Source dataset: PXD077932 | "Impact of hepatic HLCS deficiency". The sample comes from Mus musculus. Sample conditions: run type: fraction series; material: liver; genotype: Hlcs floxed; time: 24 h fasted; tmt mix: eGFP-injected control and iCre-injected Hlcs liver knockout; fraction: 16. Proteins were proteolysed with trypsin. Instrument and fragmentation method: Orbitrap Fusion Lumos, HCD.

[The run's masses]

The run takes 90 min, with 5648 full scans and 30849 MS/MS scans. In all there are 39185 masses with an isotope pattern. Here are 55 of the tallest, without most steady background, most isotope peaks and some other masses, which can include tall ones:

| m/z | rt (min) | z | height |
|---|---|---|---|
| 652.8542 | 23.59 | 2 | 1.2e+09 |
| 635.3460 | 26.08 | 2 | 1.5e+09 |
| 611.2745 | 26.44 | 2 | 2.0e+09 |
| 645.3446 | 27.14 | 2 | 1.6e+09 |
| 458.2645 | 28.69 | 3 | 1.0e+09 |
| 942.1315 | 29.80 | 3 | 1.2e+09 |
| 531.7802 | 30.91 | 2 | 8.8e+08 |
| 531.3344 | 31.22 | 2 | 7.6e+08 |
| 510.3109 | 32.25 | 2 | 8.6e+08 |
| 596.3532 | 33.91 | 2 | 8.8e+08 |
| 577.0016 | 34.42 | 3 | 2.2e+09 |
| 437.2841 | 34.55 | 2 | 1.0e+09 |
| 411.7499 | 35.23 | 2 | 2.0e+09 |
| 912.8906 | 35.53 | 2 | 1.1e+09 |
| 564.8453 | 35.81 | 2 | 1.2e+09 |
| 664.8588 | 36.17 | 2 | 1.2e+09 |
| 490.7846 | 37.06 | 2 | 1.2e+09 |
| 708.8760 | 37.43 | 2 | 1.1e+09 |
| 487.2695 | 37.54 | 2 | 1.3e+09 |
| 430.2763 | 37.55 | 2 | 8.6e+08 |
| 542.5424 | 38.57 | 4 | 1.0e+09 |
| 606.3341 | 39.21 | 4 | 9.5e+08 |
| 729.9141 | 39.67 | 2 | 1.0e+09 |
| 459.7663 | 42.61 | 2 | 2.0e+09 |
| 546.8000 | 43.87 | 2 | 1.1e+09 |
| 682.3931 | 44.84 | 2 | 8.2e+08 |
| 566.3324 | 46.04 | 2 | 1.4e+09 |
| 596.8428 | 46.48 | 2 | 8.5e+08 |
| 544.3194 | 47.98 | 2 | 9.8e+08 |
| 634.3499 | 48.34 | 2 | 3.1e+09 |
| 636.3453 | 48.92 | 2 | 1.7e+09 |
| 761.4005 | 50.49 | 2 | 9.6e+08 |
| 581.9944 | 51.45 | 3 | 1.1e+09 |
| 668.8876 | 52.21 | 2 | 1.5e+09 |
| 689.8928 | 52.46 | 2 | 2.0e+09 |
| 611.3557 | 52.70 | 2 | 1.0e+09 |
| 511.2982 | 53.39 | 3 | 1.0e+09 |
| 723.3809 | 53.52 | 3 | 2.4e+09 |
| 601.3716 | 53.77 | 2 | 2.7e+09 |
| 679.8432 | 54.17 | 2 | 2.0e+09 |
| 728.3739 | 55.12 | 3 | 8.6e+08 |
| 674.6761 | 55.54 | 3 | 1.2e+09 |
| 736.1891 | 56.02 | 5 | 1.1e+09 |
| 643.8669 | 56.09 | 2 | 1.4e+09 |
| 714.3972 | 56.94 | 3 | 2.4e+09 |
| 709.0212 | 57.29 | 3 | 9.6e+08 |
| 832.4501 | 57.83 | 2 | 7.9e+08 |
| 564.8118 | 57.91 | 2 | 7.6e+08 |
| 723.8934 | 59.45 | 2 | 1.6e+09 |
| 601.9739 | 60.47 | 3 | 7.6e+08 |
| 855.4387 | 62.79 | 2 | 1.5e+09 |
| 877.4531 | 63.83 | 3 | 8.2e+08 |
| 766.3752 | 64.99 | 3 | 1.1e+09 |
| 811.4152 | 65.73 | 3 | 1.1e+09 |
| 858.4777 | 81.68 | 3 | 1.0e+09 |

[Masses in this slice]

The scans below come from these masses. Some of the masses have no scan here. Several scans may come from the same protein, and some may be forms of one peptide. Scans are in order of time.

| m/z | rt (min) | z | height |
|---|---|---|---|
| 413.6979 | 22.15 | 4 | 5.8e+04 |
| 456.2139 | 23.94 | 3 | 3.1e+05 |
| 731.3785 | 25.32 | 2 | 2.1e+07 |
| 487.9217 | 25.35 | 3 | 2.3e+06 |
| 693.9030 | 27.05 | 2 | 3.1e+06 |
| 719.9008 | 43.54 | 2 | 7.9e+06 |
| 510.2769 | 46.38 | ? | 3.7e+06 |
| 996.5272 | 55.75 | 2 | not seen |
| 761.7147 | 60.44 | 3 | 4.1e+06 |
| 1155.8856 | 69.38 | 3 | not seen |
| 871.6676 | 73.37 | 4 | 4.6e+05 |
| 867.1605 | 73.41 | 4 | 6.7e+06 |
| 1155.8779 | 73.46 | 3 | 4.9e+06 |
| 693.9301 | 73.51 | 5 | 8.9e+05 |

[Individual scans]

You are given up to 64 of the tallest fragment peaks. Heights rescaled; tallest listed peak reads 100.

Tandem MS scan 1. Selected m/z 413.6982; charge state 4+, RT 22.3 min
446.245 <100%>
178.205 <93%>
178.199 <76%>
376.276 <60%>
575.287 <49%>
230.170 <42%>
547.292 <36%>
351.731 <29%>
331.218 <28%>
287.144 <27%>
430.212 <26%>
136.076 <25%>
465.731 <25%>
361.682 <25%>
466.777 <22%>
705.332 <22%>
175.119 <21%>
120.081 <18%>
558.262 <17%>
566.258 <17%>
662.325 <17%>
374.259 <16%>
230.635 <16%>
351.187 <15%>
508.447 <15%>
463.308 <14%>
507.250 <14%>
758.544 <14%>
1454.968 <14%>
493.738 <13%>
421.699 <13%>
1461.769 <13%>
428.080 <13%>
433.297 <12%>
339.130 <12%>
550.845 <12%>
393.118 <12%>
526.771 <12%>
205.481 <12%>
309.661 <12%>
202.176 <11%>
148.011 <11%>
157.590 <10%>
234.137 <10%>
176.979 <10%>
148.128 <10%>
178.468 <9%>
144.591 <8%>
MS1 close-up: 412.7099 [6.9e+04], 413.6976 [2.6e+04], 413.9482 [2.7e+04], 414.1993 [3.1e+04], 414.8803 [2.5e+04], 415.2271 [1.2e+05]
First choice: [+229.1629]-TDEM[+15.9949]AHFDRER, 0.99
Fragment annotation: {"120.08": "imm. F", "175.12": "y1", "230.17": "whole tag", "230.64": "y3^2+", "287.14": "y6^3+", "331.22": "b1", "361.68": "y5^2+", "421.70": "y6-NH3^2+", "430.21": "y6^2+", "446.25": "b2", "465.73": "y7^2+", "547.29": "a3", "558.26": "y4-NH3", "575.29": "b3", "705.33": "y5-NH3"}

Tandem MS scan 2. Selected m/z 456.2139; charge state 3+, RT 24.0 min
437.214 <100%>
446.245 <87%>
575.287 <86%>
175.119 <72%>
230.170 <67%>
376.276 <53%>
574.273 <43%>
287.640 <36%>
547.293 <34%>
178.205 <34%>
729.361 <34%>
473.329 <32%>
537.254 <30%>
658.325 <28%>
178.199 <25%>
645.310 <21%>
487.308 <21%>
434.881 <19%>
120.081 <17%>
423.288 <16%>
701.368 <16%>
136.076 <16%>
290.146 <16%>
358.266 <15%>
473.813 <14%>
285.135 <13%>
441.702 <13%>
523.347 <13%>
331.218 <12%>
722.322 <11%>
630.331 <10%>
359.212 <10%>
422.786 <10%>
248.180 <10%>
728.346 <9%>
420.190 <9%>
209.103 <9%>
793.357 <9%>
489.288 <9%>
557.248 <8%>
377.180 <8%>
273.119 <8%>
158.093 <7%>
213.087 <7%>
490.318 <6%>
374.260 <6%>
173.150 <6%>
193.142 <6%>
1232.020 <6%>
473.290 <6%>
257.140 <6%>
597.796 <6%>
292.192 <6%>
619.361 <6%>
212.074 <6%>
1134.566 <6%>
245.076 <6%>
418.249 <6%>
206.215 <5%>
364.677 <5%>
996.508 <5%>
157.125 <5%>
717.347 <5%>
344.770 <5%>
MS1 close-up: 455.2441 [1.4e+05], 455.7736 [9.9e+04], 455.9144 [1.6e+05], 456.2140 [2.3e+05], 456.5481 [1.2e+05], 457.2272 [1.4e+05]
Against scan 1, this peptide measures about 285.14 Da lighter. Recurring here: scan 1's b1, b2, b3 and y1. Moved by the same mass, divided by the ion's charge: scan 1's y6^2+ to 287.64 (y4^2+ here).
First choice: [+229.1629]-TDEM[+15.9949]AHFDR, 0.99
Fragment annotation: {"120.08": "imm. F", "158.09": "y1-NH3", "175.12": "y1", "209.10": "internal AH", "230.17": "whole tag", "245.08": "internal DE", "257.14": "internal HF-CO", "273.12": "y2-NH3", "285.14": "internal HF", "287.64": "y4^2+", "290.15": "y2", "331.22": "b1", "418.25": "a2", "420.19": "y3-NH3", "434.88": "parent-CH4SO^3+", "437.21": "y3", "446.25": "b2", "547.29": "a3", "557.25": "y4-NH3", "574.27": "y4", "575.29": "b3", "645.31": "y5", "658.33": "b4-CH4SO", "722.32": "b4", "728.35": "y6-CH4SO", "729.36": "b5-CH4SO", "793.36": "b5"}

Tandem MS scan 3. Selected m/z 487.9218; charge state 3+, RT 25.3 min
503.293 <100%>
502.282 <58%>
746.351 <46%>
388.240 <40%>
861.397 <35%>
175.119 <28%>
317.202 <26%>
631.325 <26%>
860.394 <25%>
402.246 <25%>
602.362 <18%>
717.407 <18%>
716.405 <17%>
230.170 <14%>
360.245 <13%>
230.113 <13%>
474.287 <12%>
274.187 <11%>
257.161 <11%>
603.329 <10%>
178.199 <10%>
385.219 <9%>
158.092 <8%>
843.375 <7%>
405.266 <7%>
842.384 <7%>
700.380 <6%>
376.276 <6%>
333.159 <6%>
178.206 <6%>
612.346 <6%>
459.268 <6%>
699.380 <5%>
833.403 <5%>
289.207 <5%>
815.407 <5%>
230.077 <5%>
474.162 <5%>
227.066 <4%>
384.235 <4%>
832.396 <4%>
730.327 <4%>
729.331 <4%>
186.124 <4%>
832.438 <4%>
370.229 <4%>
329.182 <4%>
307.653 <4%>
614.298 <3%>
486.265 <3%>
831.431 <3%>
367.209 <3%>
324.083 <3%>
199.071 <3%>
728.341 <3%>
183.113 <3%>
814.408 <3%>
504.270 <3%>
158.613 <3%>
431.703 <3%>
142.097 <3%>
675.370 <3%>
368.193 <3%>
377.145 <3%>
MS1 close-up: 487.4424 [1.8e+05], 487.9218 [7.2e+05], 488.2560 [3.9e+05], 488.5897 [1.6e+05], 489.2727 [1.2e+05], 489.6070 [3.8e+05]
First choice: [+229.1629]-SANEDNVTQVR, 0.99
Fragment annotation: {"158.09": "y1-NH3", "175.12": "y1", "230.08": "internal DN", "230.11": "internal TQ", "230.17": "whole tag", "257.16": "y2-NH3", "274.19": "y2", "289.21": "a1", "317.20": "b1", "329.18": "internal VTQ", "360.25": "a2", "370.23": "b2-H2O", "384.24": "y3-H2O", "385.22": "y3-NH3", "388.24": "b2", "402.25": "y3", "474.29": "a3", "486.27": "y4-NH3", "502.28": "b3", "503.29": "y4", "602.36": "y5", "603.33": "a4", "614.30": "b4-NH3", "631.33": "b4", "699.38": "y6-NH3", "716.41": "y6", "728.34": "b5-H2O", "729.33": "b5-NH3", "746.35": "b5", "814.41": "y7-NH3", "831.43": "y7", "832.40": "a6", "842.38": "b6-H2O", "843.38": "b6-NH3", "860.39": "b6"}

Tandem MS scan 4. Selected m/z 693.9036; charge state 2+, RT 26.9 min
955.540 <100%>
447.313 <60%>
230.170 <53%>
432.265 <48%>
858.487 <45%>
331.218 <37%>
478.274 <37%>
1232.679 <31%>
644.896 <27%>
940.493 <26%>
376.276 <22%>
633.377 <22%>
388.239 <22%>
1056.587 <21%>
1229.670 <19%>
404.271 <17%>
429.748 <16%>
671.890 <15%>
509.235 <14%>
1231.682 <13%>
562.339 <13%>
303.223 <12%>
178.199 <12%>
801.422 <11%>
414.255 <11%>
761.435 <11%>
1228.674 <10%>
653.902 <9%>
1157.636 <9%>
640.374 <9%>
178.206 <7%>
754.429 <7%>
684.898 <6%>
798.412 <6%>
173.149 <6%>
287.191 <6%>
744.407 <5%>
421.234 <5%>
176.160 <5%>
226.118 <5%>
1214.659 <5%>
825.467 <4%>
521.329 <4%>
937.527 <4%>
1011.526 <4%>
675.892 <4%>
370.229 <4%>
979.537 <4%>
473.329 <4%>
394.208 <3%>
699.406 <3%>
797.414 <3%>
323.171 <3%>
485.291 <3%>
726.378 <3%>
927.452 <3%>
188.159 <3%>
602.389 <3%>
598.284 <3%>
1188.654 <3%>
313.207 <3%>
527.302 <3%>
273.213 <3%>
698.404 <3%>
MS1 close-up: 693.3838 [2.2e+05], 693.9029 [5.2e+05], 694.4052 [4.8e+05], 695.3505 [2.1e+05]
First choice: [+229.1629]-TTPPQADAK[+229.1629], 0.99
Fragment annotation: {"226.12": "internal PQ", "230.17": "whole tag", "303.22": "a1", "323.17": "internal PPQ", "331.22": "b1", "376.28": "y1", "394.21": "internal PPQA", "404.27": "a2", "414.26": "b2-H2O", "421.23": "y6-NH3^2+", "429.75": "y6^2+", "432.27": "b2", "447.31": "y2", "478.27": "y7^2+", "509.24": "internal PPQAD", "562.34": "y3", "633.38": "y4", "684.90": "parent-H2O^2+", "744.41": "y5-NH3", "754.43": "b5", "761.44": "y5", "825.47": "b6", "858.49": "y6", "937.53": "y7-H2O", "940.49": "b7", "955.54": "y7", "1011.53": "b8", "1056.59": "y8"}

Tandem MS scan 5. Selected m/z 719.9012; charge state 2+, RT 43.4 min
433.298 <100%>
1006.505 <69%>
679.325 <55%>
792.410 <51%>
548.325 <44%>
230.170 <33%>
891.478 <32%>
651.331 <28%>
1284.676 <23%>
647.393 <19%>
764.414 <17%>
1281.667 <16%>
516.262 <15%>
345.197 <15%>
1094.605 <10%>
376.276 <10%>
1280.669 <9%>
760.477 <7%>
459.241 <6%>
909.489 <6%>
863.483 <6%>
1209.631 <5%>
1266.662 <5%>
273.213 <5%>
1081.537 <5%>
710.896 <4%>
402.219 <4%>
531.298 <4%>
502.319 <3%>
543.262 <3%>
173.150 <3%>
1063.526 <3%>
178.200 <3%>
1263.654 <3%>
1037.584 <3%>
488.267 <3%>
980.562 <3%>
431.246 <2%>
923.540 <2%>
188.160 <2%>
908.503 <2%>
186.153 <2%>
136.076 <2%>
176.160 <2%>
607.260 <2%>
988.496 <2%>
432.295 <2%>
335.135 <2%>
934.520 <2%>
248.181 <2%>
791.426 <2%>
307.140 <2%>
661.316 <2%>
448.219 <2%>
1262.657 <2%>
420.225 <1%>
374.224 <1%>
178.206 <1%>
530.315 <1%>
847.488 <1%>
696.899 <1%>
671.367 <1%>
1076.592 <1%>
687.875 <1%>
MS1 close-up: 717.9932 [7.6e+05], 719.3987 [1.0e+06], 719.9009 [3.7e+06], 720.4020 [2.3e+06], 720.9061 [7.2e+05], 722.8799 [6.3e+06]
First choice: [+229.1629]-DGGGYIVN[+0.9840]GK[+229.1629], 0.99
Fragment annotation: {"136.08": "imm. Y", "230.17": "whole tag", "335.14": "internal GGGY", "345.20": "b1", "374.22": "a2", "376.28": "y1", "402.22": "b2", "431.25": "a3", "433.30": "y2", "459.24": "b3", "488.27": "a4", "516.26": "b4", "530.32": "y3-H2O", "531.30": "y3-NH3", "548.33": "y3", "647.39": "y4", "651.33": "a5", "661.32": "b5-H2O", "679.33": "b5", "710.90": "parent-H2O^2+", "760.48": "y5", "764.41": "a6", "792.41": "b6", "863.48": "a7", "891.48": "b7", "923.54": "y6", "980.56": "y7", "988.50": "b8-H2O", "1006.51": "b8", "1037.58": "y8", "1063.53": "b9", "1094.61": "y9"}

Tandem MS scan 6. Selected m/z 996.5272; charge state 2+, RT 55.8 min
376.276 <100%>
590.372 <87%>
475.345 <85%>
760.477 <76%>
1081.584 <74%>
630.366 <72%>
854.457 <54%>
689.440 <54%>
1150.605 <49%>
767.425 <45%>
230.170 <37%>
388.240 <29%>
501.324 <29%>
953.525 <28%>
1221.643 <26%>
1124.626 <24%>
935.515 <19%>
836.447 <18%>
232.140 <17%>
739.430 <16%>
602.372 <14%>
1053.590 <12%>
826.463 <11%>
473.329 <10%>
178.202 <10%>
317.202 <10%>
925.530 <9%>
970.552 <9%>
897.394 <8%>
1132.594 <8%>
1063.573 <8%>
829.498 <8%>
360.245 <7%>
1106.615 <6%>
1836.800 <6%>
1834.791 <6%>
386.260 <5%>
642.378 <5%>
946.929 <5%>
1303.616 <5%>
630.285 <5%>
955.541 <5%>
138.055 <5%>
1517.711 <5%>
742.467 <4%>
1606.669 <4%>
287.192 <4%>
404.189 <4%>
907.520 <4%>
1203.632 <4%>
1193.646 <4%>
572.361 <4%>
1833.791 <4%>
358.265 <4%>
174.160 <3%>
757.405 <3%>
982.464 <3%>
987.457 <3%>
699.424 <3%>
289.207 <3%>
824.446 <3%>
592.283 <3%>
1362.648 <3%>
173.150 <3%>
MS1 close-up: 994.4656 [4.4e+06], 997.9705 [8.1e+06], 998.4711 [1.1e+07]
First choice: [+229.1629]-SALEHSVQC[+47.9847]AVDVK[+229.1629], 0.90
Fragment annotation: {"230.17": "whole tag", "289.21": "a1", "317.20": "b1", "358.27": "y1-H2O", "360.25": "a2", "376.28": "y1", "388.24": "b2", "473.33": "a3", "475.35": "y2", "501.32": "b3", "572.36": "y3-H2O", "590.37": "y3", "602.37": "a4", "630.37": "b4", "689.44": "y4", "739.43": "a5", "742.47": "y5-H2O", "760.48": "y5", "767.43": "b5", "826.46": "a6", "836.45": "b6-H2O", "854.46": "b6", "925.53": "a7", "935.52": "b7-H2O", "953.53": "b7", "1053.59": "a8", "1063.57": "b8-H2O", "1081.58": "b8", "1303.62": "b10", "1517.71": "b12"}

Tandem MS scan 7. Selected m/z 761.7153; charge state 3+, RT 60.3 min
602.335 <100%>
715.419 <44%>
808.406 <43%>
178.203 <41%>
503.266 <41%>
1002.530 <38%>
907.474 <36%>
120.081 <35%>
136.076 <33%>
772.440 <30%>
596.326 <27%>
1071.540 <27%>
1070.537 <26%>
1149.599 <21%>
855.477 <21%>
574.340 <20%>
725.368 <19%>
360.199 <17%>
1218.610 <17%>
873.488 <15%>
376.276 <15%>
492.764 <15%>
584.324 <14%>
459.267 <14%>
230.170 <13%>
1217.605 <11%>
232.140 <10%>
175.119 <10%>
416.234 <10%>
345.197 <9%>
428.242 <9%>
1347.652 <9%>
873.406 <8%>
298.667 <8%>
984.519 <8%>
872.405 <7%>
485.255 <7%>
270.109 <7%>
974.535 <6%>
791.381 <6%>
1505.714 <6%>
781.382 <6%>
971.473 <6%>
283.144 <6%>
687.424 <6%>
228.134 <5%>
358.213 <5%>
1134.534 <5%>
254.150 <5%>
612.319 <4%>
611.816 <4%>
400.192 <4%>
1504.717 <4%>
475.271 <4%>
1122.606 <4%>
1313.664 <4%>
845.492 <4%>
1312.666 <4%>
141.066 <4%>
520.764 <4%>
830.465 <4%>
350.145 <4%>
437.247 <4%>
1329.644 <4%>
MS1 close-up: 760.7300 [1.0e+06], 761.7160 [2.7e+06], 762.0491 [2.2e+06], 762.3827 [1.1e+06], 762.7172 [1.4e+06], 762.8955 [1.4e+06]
First choice: [+229.1629]-DASVIGTEFYVM[+15.9949]EHVQGR, 0.99
Fragment annotation: {"120.08": "imm. F", "136.08": "imm. Y", "175.12": "y1", "228.13": "internal VQ", "230.17": "whole tag", "232.14": "y2", "298.67": "y5^2+", "345.20": "b1", "360.20": "y3", "416.23": "b2", "459.27": "y4", "475.27": "a3", "485.26": "b3-H2O", "503.27": "b3", "574.34": "a4", "584.32": "b4-H2O", "596.33": "y5", "602.34": "b4", "687.42": "a5", "715.42": "b5", "725.37": "y6", "772.44": "b6", "808.41": "y7-CH4SO", "845.49": "a7", "855.48": "b7-H2O", "872.41": "y7", "873.49": "b7", "907.47": "y8-CH4SO", "971.47": "y8", "974.54": "a8", "984.52": "b8-H2O", "1002.53": "b8", "1070.54": "y9-CH4SO", "1071.54": "y9-CH4SO M+1", "1134.53": "y9", "1149.60": "b9", "1217.61": "y10-CH4SO", "1218.61": "y10-CH4SO M+1", "1312.67": "b10", "1313.66": "b10 M+1", "1504.72": "y13-CH4SO", "1505.71": "y13-CH4SO M+1"}

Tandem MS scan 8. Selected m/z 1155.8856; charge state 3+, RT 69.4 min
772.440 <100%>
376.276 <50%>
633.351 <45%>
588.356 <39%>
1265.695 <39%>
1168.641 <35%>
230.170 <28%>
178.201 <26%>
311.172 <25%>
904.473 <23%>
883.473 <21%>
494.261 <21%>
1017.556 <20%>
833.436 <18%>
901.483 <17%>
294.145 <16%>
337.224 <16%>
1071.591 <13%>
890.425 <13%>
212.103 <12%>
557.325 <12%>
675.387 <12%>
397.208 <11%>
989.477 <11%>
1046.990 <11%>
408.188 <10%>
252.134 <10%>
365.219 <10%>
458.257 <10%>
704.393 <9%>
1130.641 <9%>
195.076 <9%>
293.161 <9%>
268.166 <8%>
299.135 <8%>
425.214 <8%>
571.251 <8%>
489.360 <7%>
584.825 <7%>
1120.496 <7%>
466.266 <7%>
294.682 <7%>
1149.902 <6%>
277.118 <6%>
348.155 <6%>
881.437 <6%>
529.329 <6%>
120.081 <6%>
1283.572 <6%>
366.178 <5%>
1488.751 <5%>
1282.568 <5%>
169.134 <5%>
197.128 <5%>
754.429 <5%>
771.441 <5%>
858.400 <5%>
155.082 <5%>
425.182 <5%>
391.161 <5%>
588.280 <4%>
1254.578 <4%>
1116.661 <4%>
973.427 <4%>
First choice: NPVNYFAEVEQM[+15.9949]AFDPSNMPPGIEPSPDK[+229.1629], 0.55; NPVNYFAEVEQMAFDPSNM[+15.9949]PPGIEPSPDK[+229.1629], 0.30; something unlisted, 0.15
Fragment annotation, assuming the first: {"120.08": "imm. F", "155.08": "internal PG", "169.13": "internal PV-CO", "195.08": "b2-NH3", "197.13": "internal PV", "212.10": "b2", "230.17": "whole tag", "252.13": "internal PPG", "268.17": "internal PGI", "293.16": "b3-H2O", "294.15": "b3-NH3", "294.68": "y3^2+", "299.14": "internal PSN", "311.17": "b3", "348.16": "internal FAE", "365.22": "internal PPGI", "376.28": "y1", "397.21": "internal PGIE", "408.19": "b4-NH3", "425.18": "internal NYF", "425.21": "b4", "494.26": "internal PPGIE", "571.25": "b5-NH3", "584.83": "y9^2+", "588.28": "b5", "588.36": "y3", "633.35": "y10^2+", "675.39": "y4", "754.43": "y5-H2O", "772.44": "y5", "883.47": "y6-H2O", "901.48": "y6", "1071.59": "y8", "1168.64": "y9", "1265.70": "y10"}

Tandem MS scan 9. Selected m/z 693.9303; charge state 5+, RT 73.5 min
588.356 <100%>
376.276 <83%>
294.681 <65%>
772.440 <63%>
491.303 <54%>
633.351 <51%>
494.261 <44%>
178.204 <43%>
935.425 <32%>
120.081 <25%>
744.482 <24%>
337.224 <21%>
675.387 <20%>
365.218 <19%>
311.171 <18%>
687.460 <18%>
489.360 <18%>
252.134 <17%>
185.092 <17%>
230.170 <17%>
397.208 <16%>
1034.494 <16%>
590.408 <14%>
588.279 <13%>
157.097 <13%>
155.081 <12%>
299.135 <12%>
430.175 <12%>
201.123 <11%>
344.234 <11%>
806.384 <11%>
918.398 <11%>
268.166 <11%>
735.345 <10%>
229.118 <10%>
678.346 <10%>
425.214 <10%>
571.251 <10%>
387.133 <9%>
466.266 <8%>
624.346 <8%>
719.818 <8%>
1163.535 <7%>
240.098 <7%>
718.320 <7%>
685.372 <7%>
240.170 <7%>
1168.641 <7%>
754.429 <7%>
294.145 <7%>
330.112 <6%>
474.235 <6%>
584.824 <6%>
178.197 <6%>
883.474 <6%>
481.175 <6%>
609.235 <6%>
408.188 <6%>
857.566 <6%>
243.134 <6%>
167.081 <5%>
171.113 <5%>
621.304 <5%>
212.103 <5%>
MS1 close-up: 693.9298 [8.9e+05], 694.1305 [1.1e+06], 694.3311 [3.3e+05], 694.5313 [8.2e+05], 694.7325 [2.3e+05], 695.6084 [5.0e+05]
First choice: NPVNYFAEVEQM[+15.9949]AFDPSNMPPGIEPSPDK[+229.1629], 0.85; NPVNYFAEVEQMAFDPSNM[+15.9949]PPGIEPSPDK[+229.1629], 0.15
Fragment annotation, assuming the first: {"120.08": "imm. F", "155.08": "internal PG", "157.10": "internal PS-CO", "167.08": "internal PS-H2O", "171.11": "internal GI", "185.09": "internal PS", "201.12": "internal EV-CO", "212.10": "b2", "229.12": "internal EV", "230.17": "whole tag", "243.13": "internal IE", "252.13": "internal PPG", "268.17": "internal PGI", "294.15": "b3-NH3", "294.68": "y3^2+", "299.14": "internal PSN", "311.17": "b3", "365.22": "internal PPGI", "376.28": "y1", "397.21": "internal PGIE", "408.19": "b4-NH3", "425.21": "b4", "430.18": "internal PSNM", "474.24": "internal PVNY", "481.18": "internal M[+15.9949]AFD", "491.30": "y2", "494.26": "internal PPGIE", "571.25": "b5-NH3", "584.82": "y9^2+", "588.28": "b5", "588.36": "y3", "621.30": "internal PVNYF", "624.35": "y10-H2O^2+", "633.35": "y10^2+", "675.39": "y4", "718.32": "b6-NH3", "735.35": "b6", "754.43": "y5-H2O", "772.44": "y5", "806.38": "b7", "883.47": "y6-H2O", "918.40": "b8-NH3", "935.43": "b8", "1034.49": "b9", "1163.54": "b10", "1168.64": "y9"}

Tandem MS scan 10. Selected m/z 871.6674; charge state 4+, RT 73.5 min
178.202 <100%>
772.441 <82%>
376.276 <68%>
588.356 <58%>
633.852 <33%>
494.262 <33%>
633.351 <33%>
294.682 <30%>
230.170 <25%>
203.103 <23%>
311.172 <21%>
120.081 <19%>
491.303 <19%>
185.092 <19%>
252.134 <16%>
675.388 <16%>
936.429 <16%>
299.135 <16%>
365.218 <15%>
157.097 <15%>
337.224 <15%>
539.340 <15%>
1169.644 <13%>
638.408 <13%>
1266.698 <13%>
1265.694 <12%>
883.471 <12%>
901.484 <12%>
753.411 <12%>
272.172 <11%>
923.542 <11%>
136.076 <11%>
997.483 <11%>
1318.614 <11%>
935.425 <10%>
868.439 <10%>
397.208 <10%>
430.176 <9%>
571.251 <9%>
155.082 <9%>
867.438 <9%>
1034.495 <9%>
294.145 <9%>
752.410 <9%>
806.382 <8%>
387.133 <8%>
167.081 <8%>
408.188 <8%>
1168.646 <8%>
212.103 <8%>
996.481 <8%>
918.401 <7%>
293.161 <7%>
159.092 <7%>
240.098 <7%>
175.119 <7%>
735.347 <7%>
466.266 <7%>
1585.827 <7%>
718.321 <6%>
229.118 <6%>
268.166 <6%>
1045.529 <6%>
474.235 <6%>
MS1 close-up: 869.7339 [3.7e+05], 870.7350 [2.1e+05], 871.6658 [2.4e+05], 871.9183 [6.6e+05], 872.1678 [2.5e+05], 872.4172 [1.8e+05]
First choice: [+229.1629]-VNYFAEVEQM[+15.9949]AFDPSNMPPGIEPSPDK[+229.1629], 0.45; [+229.1629]-VNYFAEVEQMAFDPSNM[+15.9949]PPGIEPSPDK[+229.1629], 0.40; something unlisted, 0.15
Fragment annotation, assuming the first: {"120.08": "imm. F", "136.08": "imm. Y", "230.17": "whole tag", "252.13": "internal PPG", "268.17": "internal PGI", "294.68": "y3^2+", "299.14": "internal PSN", "365.22": "internal PPGI", "376.28": "y1", "397.21": "internal PGIE", "430.18": "internal PSNM", "491.30": "y2", "494.26": "internal PPGIE", "588.36": "y3", "633.35": "y10^2+", "633.85": "y10^2+ M+1", "675.39": "y4", "753.41": "b4", "772.44": "y5", "883.47": "y6-H2O", "901.48": "y6", "1168.65": "y9", "1265.69": "y10", "1266.70": "y10 M+1"}

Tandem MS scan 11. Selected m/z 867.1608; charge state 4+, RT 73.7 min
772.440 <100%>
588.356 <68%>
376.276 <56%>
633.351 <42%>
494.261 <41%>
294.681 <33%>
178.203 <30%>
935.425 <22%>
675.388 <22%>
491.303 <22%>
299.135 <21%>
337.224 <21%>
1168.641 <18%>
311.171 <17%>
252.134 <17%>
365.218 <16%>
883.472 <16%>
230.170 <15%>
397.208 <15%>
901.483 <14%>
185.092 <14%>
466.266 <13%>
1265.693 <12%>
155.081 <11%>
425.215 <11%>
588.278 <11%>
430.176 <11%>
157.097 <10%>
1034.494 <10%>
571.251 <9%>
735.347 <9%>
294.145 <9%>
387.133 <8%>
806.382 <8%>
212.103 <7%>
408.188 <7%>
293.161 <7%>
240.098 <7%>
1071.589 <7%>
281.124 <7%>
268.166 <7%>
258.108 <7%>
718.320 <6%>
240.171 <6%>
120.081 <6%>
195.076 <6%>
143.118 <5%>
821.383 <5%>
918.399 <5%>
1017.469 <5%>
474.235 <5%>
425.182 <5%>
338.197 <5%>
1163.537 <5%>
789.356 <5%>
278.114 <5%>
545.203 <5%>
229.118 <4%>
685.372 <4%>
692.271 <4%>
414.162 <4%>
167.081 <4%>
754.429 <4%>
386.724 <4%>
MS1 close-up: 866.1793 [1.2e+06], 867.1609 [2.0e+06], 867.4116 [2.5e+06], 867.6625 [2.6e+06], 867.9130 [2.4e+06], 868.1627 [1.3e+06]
Same neutral mass as scan 9, at another charge and at about the same time. Shared peaks include scan 9's y1, y2, y3, y3^2+, y4, y5, y9 and y10^2+.
First choice: NPVNYFAEVEQM[+15.9949]AFDPSNMPPGIEPSPDK[+229.1629], 0.55; NPVNYFAEVEQMAFDPSNM[+15.9949]PPGIEPSPDK[+229.1629], 0.40
Fragment annotation, assuming the first: {"120.08": "imm. F", "155.08": "internal PG", "157.10": "internal PS-CO", "167.08": "internal PS-H2O", "185.09": "internal PS", "195.08": "b2-NH3", "212.10": "b2", "229.12": "internal EV", "230.17": "whole tag", "240.10": "internal EQ-H2O", "252.13": "internal PPG", "258.11": "internal EQ", "268.17": "internal PGI", "278.11": "internal NY", "281.12": "internal PSN-H2O", "293.16": "b3-H2O", "294.15": "b3-NH3", "294.68": "y3^2+", "299.14": "internal PSN", "311.17": "b3", "338.20": "y4^2+", "365.22": "internal PPGI", "376.28": "y1", "386.72": "y5^2+", "397.21": "internal PGIE", "408.19": "b4-NH3", "414.16": "internal DPSN", "425.18": "internal NYF", "425.22": "b4", "430.18": "internal PSNM", "474.24": "internal PVNY", "491.30": "y2", "494.26": "internal PPGIE", "571.25": "b5-NH3", "588.28": "b5", "588.36": "y3", "633.35": "y10^2+", "675.39": "y4", "718.32": "b6-NH3", "735.35": "b6", "754.43": "y5-H2O", "772.44": "y5", "789.36": "b7-NH3", "806.38": "b7", "883.47": "y6-H2O", "901.48": "y6", "918.40": "b8-NH3", "935.43": "b8", "1017.47": "b9-NH3", "1034.49": "b9", "1071.59": "y8", "1163.54": "b10", "1168.64": "y9", "1265.69": "y10"}

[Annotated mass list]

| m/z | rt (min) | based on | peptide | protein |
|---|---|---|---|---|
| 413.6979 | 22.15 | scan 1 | [+229.1629]-TDEM[+15.9949]AHFDRER | Cat |
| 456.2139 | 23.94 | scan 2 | [+229.1629]-TDEM[+15.9949]AHFDR | Cat |
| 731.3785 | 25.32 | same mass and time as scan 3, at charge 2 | [+229.1629]-SANEDNVTQVR | Cat |
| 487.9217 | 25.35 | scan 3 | [+229.1629]-SANEDNVTQVR | Cat |
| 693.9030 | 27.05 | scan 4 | [+229.1629]-TTPPQADAK[+229.1629] | Acad11 |
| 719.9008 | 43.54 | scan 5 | [+229.1629]-DGGGYIVN[+0.9840]GK[+229.1629] | Acad11 |
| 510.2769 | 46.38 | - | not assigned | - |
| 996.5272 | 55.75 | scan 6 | [+229.1629]-SALEHSVQC[+47.9847]AVDVK[+229.1629] | Cat |
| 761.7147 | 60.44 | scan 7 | [+229.1629]-DASVIGTEFYVM[+15.9949]EHVQGR | Acad11 |
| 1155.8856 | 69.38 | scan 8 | NPVNYFAEVEQM[+15.9949]AFDPSNMPPGIEPSPDK[+229.1629] (site uncertain) | Cat |
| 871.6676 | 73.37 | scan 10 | [+229.1629]-VNYFAEVEQM[+15.9949]AFDPSNMPPGIEPSPDK[+229.1629] (site uncertain) | Cat |
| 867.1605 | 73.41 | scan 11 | NPVNYFAEVEQM[+15.9949]AFDPSNMPPGIEPSPDK[+229.1629] (site uncertain) | Cat |
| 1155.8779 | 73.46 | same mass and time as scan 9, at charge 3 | NPVNYFAEVEQM[+15.9949]AFDPSNMPPGIEPSPDK[+229.1629] (site uncertain) | Cat |
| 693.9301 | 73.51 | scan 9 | NPVNYFAEVEQM[+15.9949]AFDPSNMPPGIEPSPDK[+229.1629] (site uncertain) | Cat |

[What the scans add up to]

- Scans 1, 2, 3, 6, 8, 9, 10 and 11: 6 peptides of Catalase (Cat, P24270). These scans cover residues 58-68, 321-349, 417-430 and 434-444 of its 527 residues.
- Scans 4, 5 and 7: 3 peptides of Acyl-CoA dehydrogenase family member 11 (Acad11, Q80XL6). These scans cover residues 108-125, 360-368 and 525-534 of its 779 residues.